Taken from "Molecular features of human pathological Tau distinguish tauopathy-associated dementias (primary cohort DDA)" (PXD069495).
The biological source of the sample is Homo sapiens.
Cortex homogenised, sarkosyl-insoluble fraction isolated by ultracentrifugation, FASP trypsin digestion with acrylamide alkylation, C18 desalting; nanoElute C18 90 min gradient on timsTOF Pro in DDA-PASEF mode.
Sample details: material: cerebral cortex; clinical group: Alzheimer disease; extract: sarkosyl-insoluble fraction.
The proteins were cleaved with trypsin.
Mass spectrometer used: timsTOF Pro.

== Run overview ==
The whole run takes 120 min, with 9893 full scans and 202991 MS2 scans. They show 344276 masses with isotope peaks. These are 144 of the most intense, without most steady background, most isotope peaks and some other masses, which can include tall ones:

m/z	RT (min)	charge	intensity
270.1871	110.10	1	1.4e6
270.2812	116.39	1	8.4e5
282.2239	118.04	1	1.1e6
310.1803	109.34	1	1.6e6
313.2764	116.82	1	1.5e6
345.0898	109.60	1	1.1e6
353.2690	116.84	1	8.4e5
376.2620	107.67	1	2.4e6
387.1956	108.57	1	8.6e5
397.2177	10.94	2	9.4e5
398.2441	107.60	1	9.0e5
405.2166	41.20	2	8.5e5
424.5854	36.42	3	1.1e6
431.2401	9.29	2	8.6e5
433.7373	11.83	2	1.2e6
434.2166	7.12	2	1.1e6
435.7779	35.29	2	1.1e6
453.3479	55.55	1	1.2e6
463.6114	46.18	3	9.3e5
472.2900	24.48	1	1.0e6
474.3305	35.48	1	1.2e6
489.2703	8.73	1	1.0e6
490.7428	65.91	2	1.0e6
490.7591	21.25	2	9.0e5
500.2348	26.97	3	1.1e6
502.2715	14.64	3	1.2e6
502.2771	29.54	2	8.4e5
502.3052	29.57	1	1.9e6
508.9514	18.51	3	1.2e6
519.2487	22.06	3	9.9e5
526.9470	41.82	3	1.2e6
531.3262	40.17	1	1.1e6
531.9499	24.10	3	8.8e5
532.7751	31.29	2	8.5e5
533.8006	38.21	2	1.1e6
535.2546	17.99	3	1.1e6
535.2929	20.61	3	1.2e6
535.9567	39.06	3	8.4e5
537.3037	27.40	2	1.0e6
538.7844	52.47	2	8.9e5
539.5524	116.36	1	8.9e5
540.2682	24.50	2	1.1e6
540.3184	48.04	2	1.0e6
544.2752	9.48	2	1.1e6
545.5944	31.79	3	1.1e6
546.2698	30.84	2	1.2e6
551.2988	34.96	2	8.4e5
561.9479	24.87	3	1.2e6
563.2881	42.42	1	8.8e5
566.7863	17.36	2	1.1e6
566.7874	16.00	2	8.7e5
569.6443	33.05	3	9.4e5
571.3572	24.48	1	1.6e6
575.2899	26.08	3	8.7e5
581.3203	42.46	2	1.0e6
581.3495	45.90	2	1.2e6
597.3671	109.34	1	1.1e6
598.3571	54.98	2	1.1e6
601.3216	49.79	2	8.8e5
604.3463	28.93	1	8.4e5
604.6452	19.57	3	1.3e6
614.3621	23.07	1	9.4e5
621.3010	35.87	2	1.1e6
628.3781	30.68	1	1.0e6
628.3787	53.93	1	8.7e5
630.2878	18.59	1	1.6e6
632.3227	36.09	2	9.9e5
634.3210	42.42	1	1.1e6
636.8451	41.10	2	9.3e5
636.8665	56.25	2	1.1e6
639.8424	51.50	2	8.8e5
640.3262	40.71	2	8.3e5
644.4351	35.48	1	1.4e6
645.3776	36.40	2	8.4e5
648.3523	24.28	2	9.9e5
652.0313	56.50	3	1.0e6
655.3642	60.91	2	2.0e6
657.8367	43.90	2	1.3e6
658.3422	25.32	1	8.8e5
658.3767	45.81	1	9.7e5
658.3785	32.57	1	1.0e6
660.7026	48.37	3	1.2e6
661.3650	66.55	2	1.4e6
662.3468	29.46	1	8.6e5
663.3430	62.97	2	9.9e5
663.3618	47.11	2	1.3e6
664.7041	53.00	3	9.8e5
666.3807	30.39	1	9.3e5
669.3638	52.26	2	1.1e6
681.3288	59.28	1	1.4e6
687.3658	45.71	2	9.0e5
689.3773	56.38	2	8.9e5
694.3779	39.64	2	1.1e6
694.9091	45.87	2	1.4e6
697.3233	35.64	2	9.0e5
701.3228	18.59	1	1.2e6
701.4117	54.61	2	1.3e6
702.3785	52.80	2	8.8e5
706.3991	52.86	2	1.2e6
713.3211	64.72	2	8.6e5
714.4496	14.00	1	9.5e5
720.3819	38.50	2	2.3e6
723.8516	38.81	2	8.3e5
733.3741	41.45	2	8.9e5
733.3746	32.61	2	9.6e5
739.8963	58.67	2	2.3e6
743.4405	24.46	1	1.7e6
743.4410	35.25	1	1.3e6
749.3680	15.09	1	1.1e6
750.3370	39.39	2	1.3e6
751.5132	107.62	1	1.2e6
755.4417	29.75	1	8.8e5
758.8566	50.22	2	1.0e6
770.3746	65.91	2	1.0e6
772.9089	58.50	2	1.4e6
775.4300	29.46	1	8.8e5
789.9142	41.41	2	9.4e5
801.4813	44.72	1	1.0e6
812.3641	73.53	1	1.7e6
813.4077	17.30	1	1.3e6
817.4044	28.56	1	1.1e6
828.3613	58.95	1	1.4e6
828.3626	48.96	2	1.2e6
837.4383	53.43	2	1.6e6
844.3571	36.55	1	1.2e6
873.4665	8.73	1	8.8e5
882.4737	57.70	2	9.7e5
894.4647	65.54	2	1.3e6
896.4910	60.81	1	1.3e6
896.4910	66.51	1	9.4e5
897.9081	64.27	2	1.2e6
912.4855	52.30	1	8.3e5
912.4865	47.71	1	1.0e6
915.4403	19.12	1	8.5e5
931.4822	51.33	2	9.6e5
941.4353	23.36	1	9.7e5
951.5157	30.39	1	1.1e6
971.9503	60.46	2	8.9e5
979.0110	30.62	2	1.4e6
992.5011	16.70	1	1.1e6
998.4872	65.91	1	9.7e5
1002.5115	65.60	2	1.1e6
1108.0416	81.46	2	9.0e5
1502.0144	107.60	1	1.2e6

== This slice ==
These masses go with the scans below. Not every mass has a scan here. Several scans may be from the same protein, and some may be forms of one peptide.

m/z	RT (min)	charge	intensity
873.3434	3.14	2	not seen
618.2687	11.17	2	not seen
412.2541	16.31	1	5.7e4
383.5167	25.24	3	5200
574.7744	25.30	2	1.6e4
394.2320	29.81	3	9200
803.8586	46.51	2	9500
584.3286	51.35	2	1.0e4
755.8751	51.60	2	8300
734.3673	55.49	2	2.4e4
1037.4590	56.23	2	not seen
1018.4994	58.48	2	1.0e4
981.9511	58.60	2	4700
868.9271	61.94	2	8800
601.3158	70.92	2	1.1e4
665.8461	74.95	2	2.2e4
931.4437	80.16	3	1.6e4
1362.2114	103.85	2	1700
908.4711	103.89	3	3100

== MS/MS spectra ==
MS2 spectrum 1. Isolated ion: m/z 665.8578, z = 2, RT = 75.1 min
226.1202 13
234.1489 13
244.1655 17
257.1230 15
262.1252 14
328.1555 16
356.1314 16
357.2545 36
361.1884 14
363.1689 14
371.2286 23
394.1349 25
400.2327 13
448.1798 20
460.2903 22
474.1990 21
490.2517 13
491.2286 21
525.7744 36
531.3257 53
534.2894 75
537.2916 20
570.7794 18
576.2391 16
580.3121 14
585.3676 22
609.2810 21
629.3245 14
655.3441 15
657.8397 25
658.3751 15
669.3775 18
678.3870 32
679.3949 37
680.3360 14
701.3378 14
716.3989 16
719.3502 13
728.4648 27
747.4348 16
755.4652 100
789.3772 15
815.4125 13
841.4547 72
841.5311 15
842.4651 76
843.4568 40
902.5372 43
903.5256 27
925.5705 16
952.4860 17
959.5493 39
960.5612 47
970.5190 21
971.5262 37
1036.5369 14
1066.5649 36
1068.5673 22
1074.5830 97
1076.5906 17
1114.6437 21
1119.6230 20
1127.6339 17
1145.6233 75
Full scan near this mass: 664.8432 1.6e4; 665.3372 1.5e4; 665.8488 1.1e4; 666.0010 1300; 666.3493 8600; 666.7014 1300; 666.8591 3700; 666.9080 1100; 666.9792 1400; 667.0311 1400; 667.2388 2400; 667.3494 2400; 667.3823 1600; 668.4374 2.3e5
Peptide: GQADGFGLDILPK
Confidence in the match: firm, 99%
From: Formin-2 (FMN2, Q9NZ56)
Peak assignments: y2 at 244.1655; b3 at 257.1230; y3 at 357.2545; b6 at 576.2391; y5 at 585.3676; y7 at 755.4652; y8 at 902.5372; y9 at 959.5493; y10 at 1074.5830; y11 at 1145.6233
Further peaks fit a co-eluting peptide: DFPQYFAVVSR (2+), giving y4 at 460.2903; y5 at 531.3257; y7 at 841.4547; y9 at 1066.5649

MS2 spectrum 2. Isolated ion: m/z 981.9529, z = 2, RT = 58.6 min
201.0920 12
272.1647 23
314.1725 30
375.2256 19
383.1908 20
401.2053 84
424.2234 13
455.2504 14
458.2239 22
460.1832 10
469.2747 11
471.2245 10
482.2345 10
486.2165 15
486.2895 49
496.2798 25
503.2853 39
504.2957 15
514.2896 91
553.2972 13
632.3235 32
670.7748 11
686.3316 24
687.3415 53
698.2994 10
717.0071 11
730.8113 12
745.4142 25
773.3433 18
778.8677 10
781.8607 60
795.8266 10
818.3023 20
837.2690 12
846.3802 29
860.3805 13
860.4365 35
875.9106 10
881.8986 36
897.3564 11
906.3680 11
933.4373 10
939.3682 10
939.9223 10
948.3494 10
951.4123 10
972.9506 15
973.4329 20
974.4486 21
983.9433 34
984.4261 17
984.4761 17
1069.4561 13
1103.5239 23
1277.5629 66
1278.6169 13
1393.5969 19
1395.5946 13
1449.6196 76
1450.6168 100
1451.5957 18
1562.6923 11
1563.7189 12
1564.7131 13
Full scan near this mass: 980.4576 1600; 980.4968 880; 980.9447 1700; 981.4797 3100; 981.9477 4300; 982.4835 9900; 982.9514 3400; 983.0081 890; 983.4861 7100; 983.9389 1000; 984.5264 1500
Peptide: SLAELGDC(+71.04)NEDLEQVEK
Confidence in the match: firm, 99%
From: Spondin-1 (SPON1, Q9HCB6)
Peak assignments: b3 at 272.1647; internal-LAE at 314.1725; y3 at 375.2256; b4-H2O at 383.1908; b4 at 401.2053; b5-H2O at 496.2798; y4 at 503.2853; b5 at 514.2896; b6-H2O at 553.2972; y5 at 632.3235; b7 at 686.3316; y6 at 745.4142; y13-NH3^2 at 773.3433; y13^2 at 781.8607; y14^2 at 846.3802; b8 at 860.3805; y7 at 860.4365; y15^2 at 881.8986; prec-H2O^2 at 972.9506; prec-NH3^2 at 973.4329; y9 at 1103.5239; y10 at 1277.5629; y12 at 1449.6196; y12 isotope at 1450.6168; y13 at 1562.6923

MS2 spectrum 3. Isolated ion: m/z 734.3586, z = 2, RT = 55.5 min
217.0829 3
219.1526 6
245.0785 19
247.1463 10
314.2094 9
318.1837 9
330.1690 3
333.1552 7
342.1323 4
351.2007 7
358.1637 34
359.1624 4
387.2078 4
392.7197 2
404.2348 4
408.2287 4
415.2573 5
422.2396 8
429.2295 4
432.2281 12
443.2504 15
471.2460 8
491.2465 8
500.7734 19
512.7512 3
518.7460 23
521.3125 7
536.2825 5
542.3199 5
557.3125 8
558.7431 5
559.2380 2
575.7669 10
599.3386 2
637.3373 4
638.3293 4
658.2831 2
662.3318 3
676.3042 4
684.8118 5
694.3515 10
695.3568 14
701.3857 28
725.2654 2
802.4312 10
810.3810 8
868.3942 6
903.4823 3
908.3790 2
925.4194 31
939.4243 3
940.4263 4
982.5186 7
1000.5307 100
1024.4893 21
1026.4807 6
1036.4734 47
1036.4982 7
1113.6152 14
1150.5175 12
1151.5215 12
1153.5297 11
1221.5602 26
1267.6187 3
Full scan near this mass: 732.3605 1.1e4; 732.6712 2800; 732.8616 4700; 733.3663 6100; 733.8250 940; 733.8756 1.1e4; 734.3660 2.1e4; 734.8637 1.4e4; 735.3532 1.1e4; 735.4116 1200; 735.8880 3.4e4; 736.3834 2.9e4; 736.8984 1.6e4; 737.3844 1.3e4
Peptide: VFANPEDC(+71.04)VAFGK
Confidence in the match: firm, 99%
From: Microsomal glutathione S-transferase 1 (MGST1, P10620)
Peak assignments: a2 at 219.1526; b2 at 247.1463; b3 at 318.1837; internal-FAN at 333.1552; internal-PED at 342.1323; y3 at 351.2007; y4 at 422.2396; b4 at 432.2281; y9^2 at 518.7460; y5 at 521.3125; y10^2 at 575.7669; y12-NH3^2 at 676.3042; y12^2 at 684.8118; y6 at 695.3568; y7 at 810.3810; y8 at 939.4243; y9 at 1036.4734; y10 at 1150.5175; y10 isotope at 1151.5215; y11 at 1221.5602

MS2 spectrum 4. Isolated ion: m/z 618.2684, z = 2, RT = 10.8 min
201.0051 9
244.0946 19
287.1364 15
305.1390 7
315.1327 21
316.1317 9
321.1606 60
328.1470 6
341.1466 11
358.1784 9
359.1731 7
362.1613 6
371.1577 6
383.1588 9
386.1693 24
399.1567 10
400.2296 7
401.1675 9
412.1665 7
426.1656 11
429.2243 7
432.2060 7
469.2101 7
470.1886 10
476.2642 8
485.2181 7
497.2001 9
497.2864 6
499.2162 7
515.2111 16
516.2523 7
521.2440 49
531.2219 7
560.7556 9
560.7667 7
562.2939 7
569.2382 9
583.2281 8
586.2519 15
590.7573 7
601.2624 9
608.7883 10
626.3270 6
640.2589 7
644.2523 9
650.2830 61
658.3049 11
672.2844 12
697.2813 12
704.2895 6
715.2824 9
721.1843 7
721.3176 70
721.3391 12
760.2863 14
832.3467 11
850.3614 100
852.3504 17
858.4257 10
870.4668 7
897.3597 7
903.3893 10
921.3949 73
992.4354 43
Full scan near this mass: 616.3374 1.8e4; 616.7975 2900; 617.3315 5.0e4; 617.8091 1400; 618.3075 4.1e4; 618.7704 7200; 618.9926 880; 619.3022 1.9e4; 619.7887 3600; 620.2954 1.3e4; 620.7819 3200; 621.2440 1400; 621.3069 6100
Peptide: GGEAAEAEAEKC(+71.04)
Confidence in the match: firm, 99%
From: Metallothionein-3 (MT3, P25713)
Peak assignments: b3 at 244.0946; a4 at 287.1364; b4 at 315.1327; y2 at 321.1606; b5 at 386.1693; internal-EAAE at 401.1675; b6-H2O at 497.2001; b6 at 515.2111; y4 at 521.2440; b7 at 586.2519; y5 at 650.2830; b8-H2O at 697.2813; y6-NH3 at 704.2895; b8 at 715.2824; y6 at 721.3176; y7-H2O at 832.3467; y7 at 850.3614; b10-H2O at 897.3597; y8-H2O at 903.3893; y8 at 921.3949; y9 at 992.4354

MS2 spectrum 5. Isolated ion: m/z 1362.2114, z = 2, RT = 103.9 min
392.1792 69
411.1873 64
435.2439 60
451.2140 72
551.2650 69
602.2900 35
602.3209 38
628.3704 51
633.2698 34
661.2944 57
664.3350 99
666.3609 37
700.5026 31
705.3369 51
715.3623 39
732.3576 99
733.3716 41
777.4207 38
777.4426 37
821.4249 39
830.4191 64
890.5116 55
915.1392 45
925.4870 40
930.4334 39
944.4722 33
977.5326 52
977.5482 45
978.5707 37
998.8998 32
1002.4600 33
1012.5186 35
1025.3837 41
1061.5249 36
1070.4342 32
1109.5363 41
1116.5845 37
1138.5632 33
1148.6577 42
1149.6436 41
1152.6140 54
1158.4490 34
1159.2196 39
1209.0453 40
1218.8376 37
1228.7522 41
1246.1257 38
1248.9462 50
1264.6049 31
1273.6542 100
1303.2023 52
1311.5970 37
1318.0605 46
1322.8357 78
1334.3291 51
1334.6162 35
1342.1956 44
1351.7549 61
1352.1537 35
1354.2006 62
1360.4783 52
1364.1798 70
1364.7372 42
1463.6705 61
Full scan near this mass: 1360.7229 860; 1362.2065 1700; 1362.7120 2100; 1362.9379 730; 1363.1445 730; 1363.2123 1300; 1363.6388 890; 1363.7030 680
Peptide: VGYTPDVLTDTTAELAVSLLLTTC(+71.04)R
Confidence in the match: good, 90%
From: Glyoxylate reductase/hydroxypyruvate reductase (GRHPR, Q9UBQ7)
Peak assignments: y4 at 551.2650; y5 at 664.3350; b7 at 732.3576; y6 at 777.4207; y7 at 890.5116; y8 at 977.5482; b10 at 1061.5249; b14 at 1463.6705

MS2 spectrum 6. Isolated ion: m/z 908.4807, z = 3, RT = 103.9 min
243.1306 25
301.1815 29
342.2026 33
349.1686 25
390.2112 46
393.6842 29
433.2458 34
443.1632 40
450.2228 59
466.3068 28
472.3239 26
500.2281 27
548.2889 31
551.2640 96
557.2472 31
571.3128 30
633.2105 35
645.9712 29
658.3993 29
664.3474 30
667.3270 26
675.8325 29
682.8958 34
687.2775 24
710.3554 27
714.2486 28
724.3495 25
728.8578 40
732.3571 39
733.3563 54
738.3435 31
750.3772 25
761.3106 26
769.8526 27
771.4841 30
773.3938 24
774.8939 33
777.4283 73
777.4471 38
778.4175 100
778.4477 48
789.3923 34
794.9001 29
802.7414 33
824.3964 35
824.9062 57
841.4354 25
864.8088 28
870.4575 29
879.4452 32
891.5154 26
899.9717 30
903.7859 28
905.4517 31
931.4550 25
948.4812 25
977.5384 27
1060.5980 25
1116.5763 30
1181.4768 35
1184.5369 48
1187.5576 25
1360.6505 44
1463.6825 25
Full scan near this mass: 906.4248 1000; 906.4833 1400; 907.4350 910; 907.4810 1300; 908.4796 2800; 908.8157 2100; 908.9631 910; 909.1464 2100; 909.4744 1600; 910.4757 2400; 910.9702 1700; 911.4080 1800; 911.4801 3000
Same neutral mass as scan 5, in a different charge state and at about the same time. Shared peaks include that scan's b7, b14, y4, y5, y6 and y8.
Peptide: VGYTPDVLTDTTAELAVSLLLTTC(+71.04)R
Confidence in the match: good, 90%
From: Glyoxylate reductase/hydroxypyruvate reductase (GRHPR, Q9UBQ7)
Peak assignments: y2 at 349.1686; y4 at 551.2640; y5 at 664.3474; b7 at 732.3571; y6 at 777.4283; y8 at 977.5384; b14 at 1463.6825

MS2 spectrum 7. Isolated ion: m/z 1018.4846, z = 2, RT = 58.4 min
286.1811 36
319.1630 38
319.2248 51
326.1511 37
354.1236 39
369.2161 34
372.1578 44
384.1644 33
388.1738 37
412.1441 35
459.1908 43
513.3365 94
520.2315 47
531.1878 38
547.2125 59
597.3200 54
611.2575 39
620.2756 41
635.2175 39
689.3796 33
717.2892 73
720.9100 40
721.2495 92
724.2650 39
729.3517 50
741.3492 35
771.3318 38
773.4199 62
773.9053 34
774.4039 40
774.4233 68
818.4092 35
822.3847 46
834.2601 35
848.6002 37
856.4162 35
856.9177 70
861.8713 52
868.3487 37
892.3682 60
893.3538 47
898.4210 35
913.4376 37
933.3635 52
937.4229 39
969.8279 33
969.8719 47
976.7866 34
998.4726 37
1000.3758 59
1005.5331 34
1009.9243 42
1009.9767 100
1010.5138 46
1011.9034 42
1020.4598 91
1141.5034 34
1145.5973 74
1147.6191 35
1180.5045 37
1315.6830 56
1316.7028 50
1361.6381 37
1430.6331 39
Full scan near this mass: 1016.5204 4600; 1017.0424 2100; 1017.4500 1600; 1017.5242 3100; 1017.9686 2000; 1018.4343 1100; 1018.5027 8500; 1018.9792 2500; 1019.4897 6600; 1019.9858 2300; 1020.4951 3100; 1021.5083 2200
Peptide: NPN(+0.98)GYC(+71.04)GLGGTGVSC(+71.04)PVGIK
Confidence in the match: tentative, 50%
Alternatives: N(+0.98)PNGYC(+71.04)GLGGTGVSC(+71.04)PVGIK [speculative, 5%]; other [tentative, 45%]
These differ only in where the modification sits.
From: Mitochondrial peptide methionine sulfoxide reductase (MSRA, Q9UJ68), if the peptide is right
Peak assignments (first sequence): y5 at 513.3365; b5 at 547.2125; b6 at 721.2495; y7 at 774.4233; y16-NH3^2 at 818.4092; prec-NH3^2 at 1009.9767; y12 at 1145.5973; y14 at 1315.6830

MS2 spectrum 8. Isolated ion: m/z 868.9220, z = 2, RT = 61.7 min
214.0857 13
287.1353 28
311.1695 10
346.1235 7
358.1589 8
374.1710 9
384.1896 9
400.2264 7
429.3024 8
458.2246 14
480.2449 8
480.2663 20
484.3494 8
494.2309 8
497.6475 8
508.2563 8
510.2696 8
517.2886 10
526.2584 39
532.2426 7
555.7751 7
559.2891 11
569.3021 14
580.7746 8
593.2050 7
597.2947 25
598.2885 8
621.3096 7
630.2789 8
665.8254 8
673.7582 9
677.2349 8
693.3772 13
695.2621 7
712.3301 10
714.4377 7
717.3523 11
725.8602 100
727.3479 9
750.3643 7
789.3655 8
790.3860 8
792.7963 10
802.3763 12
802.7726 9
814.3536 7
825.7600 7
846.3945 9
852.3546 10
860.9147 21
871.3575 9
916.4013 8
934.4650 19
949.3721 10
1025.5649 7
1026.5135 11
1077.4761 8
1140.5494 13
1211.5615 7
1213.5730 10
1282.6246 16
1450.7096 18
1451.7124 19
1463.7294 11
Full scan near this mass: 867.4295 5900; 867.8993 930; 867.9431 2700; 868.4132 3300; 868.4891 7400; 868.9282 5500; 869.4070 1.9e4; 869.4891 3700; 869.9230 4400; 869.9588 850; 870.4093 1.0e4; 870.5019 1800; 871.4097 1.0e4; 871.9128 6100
Peptide: ASGAPAAADGFQNVFTGR
Confidence in the match: good, 90%
From: Formin-2 (FMN2, Q9NZ56)
Peak assignments: b4 at 287.1353; internal-APAA at 311.1695; b5 at 384.1896; b7-H2O at 508.2563; b7 at 526.2584; a8 at 569.3021; b8 at 597.2947; y6 at 693.3772; b9 at 712.3301; y14-NH3^2 at 717.3523; y14^2 at 725.8602; b11 at 916.4013; y10 at 1140.5494; y11 at 1211.5615; y12 at 1282.6246; y14 at 1450.7096; y14 isotope at 1451.7124

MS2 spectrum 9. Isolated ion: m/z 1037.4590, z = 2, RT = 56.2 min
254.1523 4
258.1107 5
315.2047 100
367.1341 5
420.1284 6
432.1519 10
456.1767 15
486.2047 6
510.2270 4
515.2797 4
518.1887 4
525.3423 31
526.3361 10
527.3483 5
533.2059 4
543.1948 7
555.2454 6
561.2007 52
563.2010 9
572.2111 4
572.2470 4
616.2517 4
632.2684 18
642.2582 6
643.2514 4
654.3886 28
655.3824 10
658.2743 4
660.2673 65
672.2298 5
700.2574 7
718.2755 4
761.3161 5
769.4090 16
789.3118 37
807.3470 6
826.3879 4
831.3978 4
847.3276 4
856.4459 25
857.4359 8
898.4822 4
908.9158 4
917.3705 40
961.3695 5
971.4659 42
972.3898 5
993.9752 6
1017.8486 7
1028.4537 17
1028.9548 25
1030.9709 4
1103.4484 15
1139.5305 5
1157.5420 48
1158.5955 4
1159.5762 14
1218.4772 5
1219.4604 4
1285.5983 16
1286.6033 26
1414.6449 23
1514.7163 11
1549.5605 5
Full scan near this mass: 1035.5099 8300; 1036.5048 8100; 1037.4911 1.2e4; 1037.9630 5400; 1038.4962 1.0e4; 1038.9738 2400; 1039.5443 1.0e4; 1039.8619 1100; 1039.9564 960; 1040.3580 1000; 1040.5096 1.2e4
Peptide: AADC(+71.04)EVEQWDSDEPIPAK
Confidence in the match: firm, 99%
From: Glyoxylate reductase/hydroxypyruvate reductase (GRHPR, Q9UBQ7)
Peak assignments: b3 at 258.1107; y3 at 315.2047; b4 at 432.1519; y5 at 525.3423; a5 at 533.2059; b5-H2O at 543.1948; b5 at 561.2007; a6 at 632.2684; b6-H2O at 642.2582; y6 at 654.3886; b6 at 660.2673; a7 at 761.3161; y7 at 769.4090; b7 at 789.3118; y8 at 856.4459; y15^2 at 908.9158; b8 at 917.3705; y9 at 971.4659; prec-H2O^2 at 1028.4537; prec-NH3^2 at 1028.9548; b9 at 1103.4484; y10-H2O at 1139.5305; y10 at 1157.5420; b10 at 1218.4772; y11 at 1285.5983; y12 at 1414.6449; b13 at 1549.5605

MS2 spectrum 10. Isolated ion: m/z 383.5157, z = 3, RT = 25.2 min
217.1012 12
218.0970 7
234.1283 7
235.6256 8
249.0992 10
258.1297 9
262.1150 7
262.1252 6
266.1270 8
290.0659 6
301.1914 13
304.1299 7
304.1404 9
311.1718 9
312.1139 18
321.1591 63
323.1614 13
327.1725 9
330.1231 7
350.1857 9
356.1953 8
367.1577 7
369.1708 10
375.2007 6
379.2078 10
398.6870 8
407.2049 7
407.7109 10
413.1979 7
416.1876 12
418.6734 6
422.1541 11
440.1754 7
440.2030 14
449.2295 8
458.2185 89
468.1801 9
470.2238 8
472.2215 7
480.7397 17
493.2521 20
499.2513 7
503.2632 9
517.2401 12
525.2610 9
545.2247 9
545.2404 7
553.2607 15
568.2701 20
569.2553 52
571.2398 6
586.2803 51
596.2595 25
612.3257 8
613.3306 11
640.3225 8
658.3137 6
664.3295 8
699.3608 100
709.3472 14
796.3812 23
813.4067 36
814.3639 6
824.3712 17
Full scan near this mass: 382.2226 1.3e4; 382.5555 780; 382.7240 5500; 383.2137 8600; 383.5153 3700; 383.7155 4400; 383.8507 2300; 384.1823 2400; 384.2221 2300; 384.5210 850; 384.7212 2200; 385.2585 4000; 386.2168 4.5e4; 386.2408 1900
Peptide: GMFNIQHC(+71.04)K
Confidence in the match: firm, 99%
From: Alpha-1-antitrypsin (SERPINA1, P01009)
Peak assignments: internal-QH at 266.1270; y2-NH3 at 304.1299; internal-HC(+71.04) at 312.1139; y2 at 321.1591; y5^2 at 350.1857; internal-NIQ at 356.1953; internal-FNI at 375.2007; internal-IQH at 379.2078; y6^2 at 407.2049; y3 at 458.2185; y7-NH3^2 at 472.2215; y7^2 at 480.7397; internal-NIQH at 493.2521; internal-FNIQ at 503.2632; y4-H2O at 568.2701; y4-NH3 at 569.2553; y4 at 586.2803; y5 at 699.3608; y6-NH3 at 796.3812; y6 at 813.4067

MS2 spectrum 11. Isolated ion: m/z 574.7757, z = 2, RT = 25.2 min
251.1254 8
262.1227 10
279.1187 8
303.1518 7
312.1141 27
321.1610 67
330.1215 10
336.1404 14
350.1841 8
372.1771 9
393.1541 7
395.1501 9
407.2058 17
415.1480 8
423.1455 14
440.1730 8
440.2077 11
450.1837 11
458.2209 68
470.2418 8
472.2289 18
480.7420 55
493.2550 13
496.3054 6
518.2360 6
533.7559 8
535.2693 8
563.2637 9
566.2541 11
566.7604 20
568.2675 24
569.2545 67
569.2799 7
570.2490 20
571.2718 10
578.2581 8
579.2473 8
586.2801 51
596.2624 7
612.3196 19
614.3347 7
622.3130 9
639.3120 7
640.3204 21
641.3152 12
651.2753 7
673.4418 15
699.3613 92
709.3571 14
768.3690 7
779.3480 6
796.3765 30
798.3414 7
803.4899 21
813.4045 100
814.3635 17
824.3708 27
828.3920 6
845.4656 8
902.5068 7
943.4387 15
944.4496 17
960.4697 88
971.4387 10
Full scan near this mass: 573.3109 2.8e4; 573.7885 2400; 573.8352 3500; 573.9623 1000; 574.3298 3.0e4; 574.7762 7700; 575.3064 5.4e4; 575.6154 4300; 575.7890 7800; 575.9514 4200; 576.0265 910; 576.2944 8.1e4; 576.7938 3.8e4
The same neutral mass as scan 10, at another charge and at about the same time. Recurring here: that scan's y2, y3, y4, y5, y5^2, y6, y6^2 and y7^2.
Peptide: GMFNIQHC(+71.04)K
Confidence in the match: firm, 99%
From: Alpha-1-antitrypsin (SERPINA1, P01009)
Peak assignments: internal-MF at 279.1187; y2-H2O at 303.1518; internal-HC(+71.04) at 312.1141; y2 at 321.1610; b3 at 336.1404; y5^2 at 350.1841; y6^2 at 407.2058; internal-QHC(+71.04) at 440.1730; y3-H2O at 440.2077; b4 at 450.1837; y3 at 458.2209; y7-NH3^2 at 472.2289; y7^2 at 480.7420; internal-NIQH at 493.2550; a5 at 535.2693; b5 at 563.2637; prec-NH3^2 at 566.2541; y4-H2O at 568.2675; y4-NH3 at 569.2545; y4 at 586.2801; y5 at 699.3613; y6-NH3 at 796.3765; y6 at 813.4045; b7 at 828.3920; y7-NH3 at 943.4387; y7-NH3 isotope at 944.4496; y7 at 960.4697

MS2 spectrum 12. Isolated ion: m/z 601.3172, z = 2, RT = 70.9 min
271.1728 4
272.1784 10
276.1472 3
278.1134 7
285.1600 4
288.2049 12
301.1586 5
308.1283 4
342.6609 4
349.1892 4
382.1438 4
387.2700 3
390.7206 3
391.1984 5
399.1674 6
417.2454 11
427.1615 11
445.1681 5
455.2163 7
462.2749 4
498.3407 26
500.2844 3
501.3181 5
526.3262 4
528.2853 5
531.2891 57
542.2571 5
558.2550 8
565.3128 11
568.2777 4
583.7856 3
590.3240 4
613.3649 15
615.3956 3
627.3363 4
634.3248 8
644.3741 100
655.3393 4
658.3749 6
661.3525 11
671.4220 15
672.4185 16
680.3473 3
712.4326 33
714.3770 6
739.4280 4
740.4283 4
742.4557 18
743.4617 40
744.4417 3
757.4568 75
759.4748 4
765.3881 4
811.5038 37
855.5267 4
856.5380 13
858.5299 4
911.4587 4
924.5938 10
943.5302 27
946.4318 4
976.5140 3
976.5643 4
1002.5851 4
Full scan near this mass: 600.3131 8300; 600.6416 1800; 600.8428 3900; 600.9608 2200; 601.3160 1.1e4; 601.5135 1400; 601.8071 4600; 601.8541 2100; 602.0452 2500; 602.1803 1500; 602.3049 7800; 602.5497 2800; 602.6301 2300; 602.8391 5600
Peptide: EEWLLNEIR
Confidence in the match: firm, 99%
From: Alpha-actinin-1 (ACTN1, P12814) (or a close relative)
Peak assignments: y2-NH3 at 271.1728; y2 at 288.2049; y3 at 417.2454; b3-H2O at 427.1615; b3 at 445.1681; y8-NH3^2 at 528.2853; y4 at 531.2891; b4 at 558.2550; y5 at 644.3741; y6-NH3 at 740.4283; y6 at 757.4568; y7 at 943.5302

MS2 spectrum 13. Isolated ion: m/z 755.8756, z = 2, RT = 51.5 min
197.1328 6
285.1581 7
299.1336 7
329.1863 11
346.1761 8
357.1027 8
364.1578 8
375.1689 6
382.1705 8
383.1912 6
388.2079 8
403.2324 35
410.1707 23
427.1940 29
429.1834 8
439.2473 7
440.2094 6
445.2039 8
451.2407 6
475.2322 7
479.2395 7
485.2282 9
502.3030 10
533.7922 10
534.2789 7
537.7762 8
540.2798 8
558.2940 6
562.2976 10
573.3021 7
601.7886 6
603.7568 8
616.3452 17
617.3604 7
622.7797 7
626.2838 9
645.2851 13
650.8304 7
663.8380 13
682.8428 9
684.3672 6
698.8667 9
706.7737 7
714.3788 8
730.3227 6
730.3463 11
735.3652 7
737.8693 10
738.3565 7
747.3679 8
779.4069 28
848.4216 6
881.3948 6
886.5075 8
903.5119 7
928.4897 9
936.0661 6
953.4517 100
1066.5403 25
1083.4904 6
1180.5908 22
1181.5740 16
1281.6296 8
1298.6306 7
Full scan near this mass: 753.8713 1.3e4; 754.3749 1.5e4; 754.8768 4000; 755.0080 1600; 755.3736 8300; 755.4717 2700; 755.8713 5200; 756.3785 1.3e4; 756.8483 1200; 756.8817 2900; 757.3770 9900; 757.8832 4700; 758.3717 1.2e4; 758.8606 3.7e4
Peptide: GATTNIC(+71.04)YNVLDR
Confidence in the match: firm, 99%
From: Acetyl-coenzyme A synthetase, cytoplasmic (ACSS2, Q9NR19)
Peak assignments: internal-TNI at 329.1863; y3 at 403.2324; b5-H2O at 427.1940; b5 at 445.2039; y4 at 502.3030; b6-H2O at 540.2798; b6 at 558.2940; y5 at 616.3452; y11-H2O^2 at 682.8428; prec-NH3^2 at 747.3679; y6 at 779.4069; y7 at 953.4517; y8 at 1066.5403; y9 at 1180.5908; y10 at 1281.6296

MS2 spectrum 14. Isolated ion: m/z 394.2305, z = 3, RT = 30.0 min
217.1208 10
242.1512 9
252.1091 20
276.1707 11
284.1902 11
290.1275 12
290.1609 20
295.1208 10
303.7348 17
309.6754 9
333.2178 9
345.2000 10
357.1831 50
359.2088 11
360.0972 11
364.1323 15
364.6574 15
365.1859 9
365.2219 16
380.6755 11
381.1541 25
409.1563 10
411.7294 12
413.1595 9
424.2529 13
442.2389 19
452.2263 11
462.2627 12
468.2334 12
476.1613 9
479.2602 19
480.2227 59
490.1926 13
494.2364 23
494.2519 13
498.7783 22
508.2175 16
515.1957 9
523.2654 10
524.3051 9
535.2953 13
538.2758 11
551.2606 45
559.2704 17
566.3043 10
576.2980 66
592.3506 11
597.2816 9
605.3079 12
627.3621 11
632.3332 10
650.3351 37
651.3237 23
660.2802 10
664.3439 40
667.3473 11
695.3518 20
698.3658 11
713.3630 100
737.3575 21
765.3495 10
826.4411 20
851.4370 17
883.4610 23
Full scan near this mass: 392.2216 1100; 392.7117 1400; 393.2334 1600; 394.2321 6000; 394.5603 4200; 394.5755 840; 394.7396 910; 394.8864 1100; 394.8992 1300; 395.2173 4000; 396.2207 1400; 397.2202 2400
Peptide: AILGIHNEVSK
Confidence in the match: firm, 99%
From: Alpha-actinin-1 (ACTN1, P12814)
Peak assignments: y2-NH3 at 217.1208; y3 at 333.2178; y6^2 at 357.1831; internal-HNE at 381.1541; y8^2 at 442.2389; y4 at 462.2627; internal-HNEV at 480.2227; internal-IHNE at 494.2364; y9^2 at 498.7783; y5-NH3 at 559.2704; y5 at 576.2980; y6-H2O at 695.3518; y6 at 713.3630; y7 at 826.4411; y8 at 883.4610

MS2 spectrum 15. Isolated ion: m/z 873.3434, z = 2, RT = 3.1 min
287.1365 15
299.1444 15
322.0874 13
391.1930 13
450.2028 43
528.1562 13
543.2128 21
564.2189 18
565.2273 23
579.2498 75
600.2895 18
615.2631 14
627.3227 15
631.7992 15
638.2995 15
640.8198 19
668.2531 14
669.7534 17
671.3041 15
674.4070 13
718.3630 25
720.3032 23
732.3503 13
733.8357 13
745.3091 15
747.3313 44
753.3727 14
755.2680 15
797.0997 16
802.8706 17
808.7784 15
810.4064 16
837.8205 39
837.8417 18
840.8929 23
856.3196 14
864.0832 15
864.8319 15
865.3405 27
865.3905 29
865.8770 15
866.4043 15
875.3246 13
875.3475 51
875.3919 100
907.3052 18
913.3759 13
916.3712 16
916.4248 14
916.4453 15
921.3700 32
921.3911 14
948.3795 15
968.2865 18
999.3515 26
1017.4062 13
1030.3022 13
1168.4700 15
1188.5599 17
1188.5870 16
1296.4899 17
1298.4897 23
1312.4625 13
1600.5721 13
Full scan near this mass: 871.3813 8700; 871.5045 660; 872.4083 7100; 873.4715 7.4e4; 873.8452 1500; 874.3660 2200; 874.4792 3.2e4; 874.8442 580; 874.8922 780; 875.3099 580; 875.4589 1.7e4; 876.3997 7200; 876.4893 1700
Peptide: KSC(+71.04)C(+71.04)SC(+71.04)C(+71.04)PAEC(+71.04)EK
Confidence in the match: good, 90%
From: Metallothionein-3 (MT3, P25713)
Peak assignments: y3 at 450.2028; b4 at 564.2189; y4 at 579.2498; y10-H2O^2 at 669.7534; y6 at 747.3313; prec-NH3^2 at 864.8319; prec-NH3^2 isotope at 865.3405; y7 at 921.3700; b7 at 999.3515; b10 at 1296.4899; y12-NH3 at 1600.5721

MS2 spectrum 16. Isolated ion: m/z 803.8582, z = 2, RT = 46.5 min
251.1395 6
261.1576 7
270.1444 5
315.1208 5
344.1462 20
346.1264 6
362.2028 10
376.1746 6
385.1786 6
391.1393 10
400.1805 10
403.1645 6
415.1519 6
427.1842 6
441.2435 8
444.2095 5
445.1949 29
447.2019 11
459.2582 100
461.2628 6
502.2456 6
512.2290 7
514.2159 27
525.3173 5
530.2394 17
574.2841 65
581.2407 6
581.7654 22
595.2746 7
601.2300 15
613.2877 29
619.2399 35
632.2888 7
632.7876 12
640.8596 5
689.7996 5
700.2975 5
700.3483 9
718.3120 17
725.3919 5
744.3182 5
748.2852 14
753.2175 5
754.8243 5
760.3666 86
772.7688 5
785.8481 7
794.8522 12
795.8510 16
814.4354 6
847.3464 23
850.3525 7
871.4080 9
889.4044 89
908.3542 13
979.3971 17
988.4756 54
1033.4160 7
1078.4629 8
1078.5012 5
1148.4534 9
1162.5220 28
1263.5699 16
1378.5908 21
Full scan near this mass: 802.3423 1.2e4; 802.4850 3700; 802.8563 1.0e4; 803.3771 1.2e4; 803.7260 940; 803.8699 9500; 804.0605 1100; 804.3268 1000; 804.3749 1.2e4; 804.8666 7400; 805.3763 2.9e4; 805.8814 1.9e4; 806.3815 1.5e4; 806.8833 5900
Peptide: VEDTC(+71.04)VEWDPTGGK
Confidence in the match: firm, 99%
From: FSD1-like protein (FSD1L, Q9BXM9)
Peak assignments: y3 at 261.1576; b3 at 344.1462; internal-EDT at 346.1264; y4 at 362.2028; internal-C(+71.04)VE at 403.1645; b4-H2O at 427.1842; y5-H2O at 441.2435; b4 at 445.1949; y5 at 459.2582; y6 at 574.2841; y10^2 at 581.7654; b5-H2O at 601.2300; b5 at 619.2399; y11^2 at 632.2888; y12^2 at 689.7996; b6-H2O at 700.2975; b6 at 718.3120; y7 at 760.3666; prec-H2O^2 at 794.8522; b7 at 847.3464; y8-H2O at 871.4080; y8 at 889.4044; y9 at 988.4756; b8 at 1033.4160; b9 at 1148.4534; y10 at 1162.5220; y11 at 1263.5699; y12 at 1378.5908
Further peaks fit a co-eluting peptide: AGC(+71.04)QVVAPSDMMDGR (2+), giving b5 at 530.2394; b7 at 700.3483; y9 at 979.3971; y10 at 1078.4629

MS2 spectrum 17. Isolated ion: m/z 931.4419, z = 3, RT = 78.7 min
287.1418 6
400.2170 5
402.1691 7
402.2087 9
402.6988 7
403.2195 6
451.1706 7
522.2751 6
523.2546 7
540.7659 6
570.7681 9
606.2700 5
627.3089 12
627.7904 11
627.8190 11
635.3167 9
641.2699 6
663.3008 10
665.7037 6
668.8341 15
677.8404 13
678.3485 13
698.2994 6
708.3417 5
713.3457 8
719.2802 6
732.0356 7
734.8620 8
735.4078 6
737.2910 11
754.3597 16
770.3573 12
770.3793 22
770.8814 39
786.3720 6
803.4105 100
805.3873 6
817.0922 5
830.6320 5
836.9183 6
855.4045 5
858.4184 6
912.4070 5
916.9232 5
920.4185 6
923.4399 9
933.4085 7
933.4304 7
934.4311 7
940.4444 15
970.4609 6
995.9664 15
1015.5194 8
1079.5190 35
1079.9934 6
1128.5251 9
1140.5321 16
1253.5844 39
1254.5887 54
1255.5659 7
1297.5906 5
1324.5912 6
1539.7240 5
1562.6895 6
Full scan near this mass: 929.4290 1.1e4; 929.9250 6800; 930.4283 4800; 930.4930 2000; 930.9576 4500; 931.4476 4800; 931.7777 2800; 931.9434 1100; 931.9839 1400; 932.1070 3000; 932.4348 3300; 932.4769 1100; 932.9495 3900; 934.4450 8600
Peptide: QPGSSTSSSSHLAKPSSSRLC(+71.04)DTSSAR
Confidence in the match: tentative, 60%
Alternatives: other [tentative, 40%]
From: ORC ubiquitin ligase 1 (OBI1, Q5W0B1), if the peptide is right
Peak assignments: y4-H2O at 402.2087; y11^2 at 627.3089; b16^2 at 770.3793; b16^2 isotope at 770.8814; b17-NH3^2 at 805.3873; y8 at 923.4399; y9 at 1079.5190; y11 at 1253.5844; y11 isotope at 1254.5887; b16 at 1539.7240

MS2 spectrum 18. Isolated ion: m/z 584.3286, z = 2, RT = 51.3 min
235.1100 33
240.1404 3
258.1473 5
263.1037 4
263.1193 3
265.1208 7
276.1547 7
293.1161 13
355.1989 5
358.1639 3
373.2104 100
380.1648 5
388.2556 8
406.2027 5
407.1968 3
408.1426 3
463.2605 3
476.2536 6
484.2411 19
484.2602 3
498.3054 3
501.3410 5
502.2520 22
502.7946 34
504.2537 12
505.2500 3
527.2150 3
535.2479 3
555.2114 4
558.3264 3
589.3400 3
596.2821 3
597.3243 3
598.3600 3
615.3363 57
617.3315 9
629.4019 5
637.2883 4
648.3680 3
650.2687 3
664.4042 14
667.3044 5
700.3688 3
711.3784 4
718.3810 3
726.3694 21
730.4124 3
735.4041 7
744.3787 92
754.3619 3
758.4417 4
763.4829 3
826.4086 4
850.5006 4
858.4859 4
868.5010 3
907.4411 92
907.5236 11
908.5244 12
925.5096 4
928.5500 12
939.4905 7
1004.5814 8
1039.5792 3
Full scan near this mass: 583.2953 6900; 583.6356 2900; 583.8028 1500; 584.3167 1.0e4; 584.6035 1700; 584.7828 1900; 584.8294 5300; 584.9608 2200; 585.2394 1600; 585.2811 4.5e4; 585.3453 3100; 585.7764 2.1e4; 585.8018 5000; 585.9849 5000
Peptide: YPGSVYLLQK
Confidence in the match: good, 90%
From: Phosphatidylserine lipase ABHD16A (ABHD16A, O95870)
Peak assignments: y2-NH3 at 258.1473; y3 at 388.2556; a5 at 476.2536; y4 at 501.3410; y9^2 at 502.7946; b5 at 504.2537; y5 at 664.4042; b6 at 667.3044; y6 at 763.4829; y7 at 850.5006; y8 at 907.5236; y8 isotope at 908.5244; y9 at 1004.5814

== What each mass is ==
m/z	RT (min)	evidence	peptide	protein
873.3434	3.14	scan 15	KSC(+71.04)C(+71.04)SC(+71.04)C(+71.04)PAEC(+71.04)EK	MT3
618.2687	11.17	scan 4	GGEAAEAEAEKC(+71.04)	MT3
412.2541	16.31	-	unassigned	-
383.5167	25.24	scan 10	GMFNIQHC(+71.04)K	SERPINA1
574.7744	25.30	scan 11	GMFNIQHC(+71.04)K	SERPINA1
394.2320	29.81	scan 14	AILGIHNEVSK	ACTN1
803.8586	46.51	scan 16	VEDTC(+71.04)VEWDPTGGK	FSD1L
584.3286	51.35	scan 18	YPGSVYLLQK	ABHD16A
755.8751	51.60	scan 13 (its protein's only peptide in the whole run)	GATTNIC(+71.04)YNVLDR	ACSS2 (rests on one peptide)
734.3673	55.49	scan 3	VFANPEDC(+71.04)VAFGK	MGST1
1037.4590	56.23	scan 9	AADC(+71.04)EVEQWDSDEPIPAK	GRHPR
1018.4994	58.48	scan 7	NPN(+0.98)GYC(+71.04)GLGGTGVSC(+71.04)PVGIK (uncertain)	MSRA, if the peptide is right
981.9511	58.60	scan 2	SLAELGDC(+71.04)NEDLEQVEK	SPON1
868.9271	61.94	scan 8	ASGAPAAADGFQNVFTGR	FMN2
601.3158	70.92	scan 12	EEWLLNEIR	ACTN1 (or a close relative)
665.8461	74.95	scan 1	GQADGFGLDILPK	FMN2
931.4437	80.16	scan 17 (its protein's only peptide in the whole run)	QPGSSTSSSSHLAKPSSSRLC(+71.04)DTSSAR (uncertain)	OBI1, if the peptide is right (rests on one peptide)
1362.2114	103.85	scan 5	VGYTPDVLTDTTAELAVSLLLTTC(+71.04)R	GRHPR
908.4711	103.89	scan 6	VGYTPDVLTDTTAELAVSLLLTTC(+71.04)R	GRHPR

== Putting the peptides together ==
- Scans 1 and 8: 2 peptides of Formin-2 (FMN2, Q9NZ56). These scans cover residues 523-540 and 1509-1521 of its 1722 residues.
- Scans 4 and 15: 2 peptides of Metallothionein-3 (MT3, P25713). These scans cover residues 32-44 and 53-64 of its 68 residues.
- Scans 5, 6 and 9: 2 peptides of Glyoxylate reductase/hydroxypyruvate reductase (GRHPR, Q9UBQ7). These scans cover residues 26-43 and 100-124 of its 328 residues.
- Scans 12 and 14: 2 peptides of Alpha-actinin-1 (ACTN1, P12814). These scans cover residues 379-387 and 567-577 of its 892 residues. 1 of the peptides could also come from a close relative.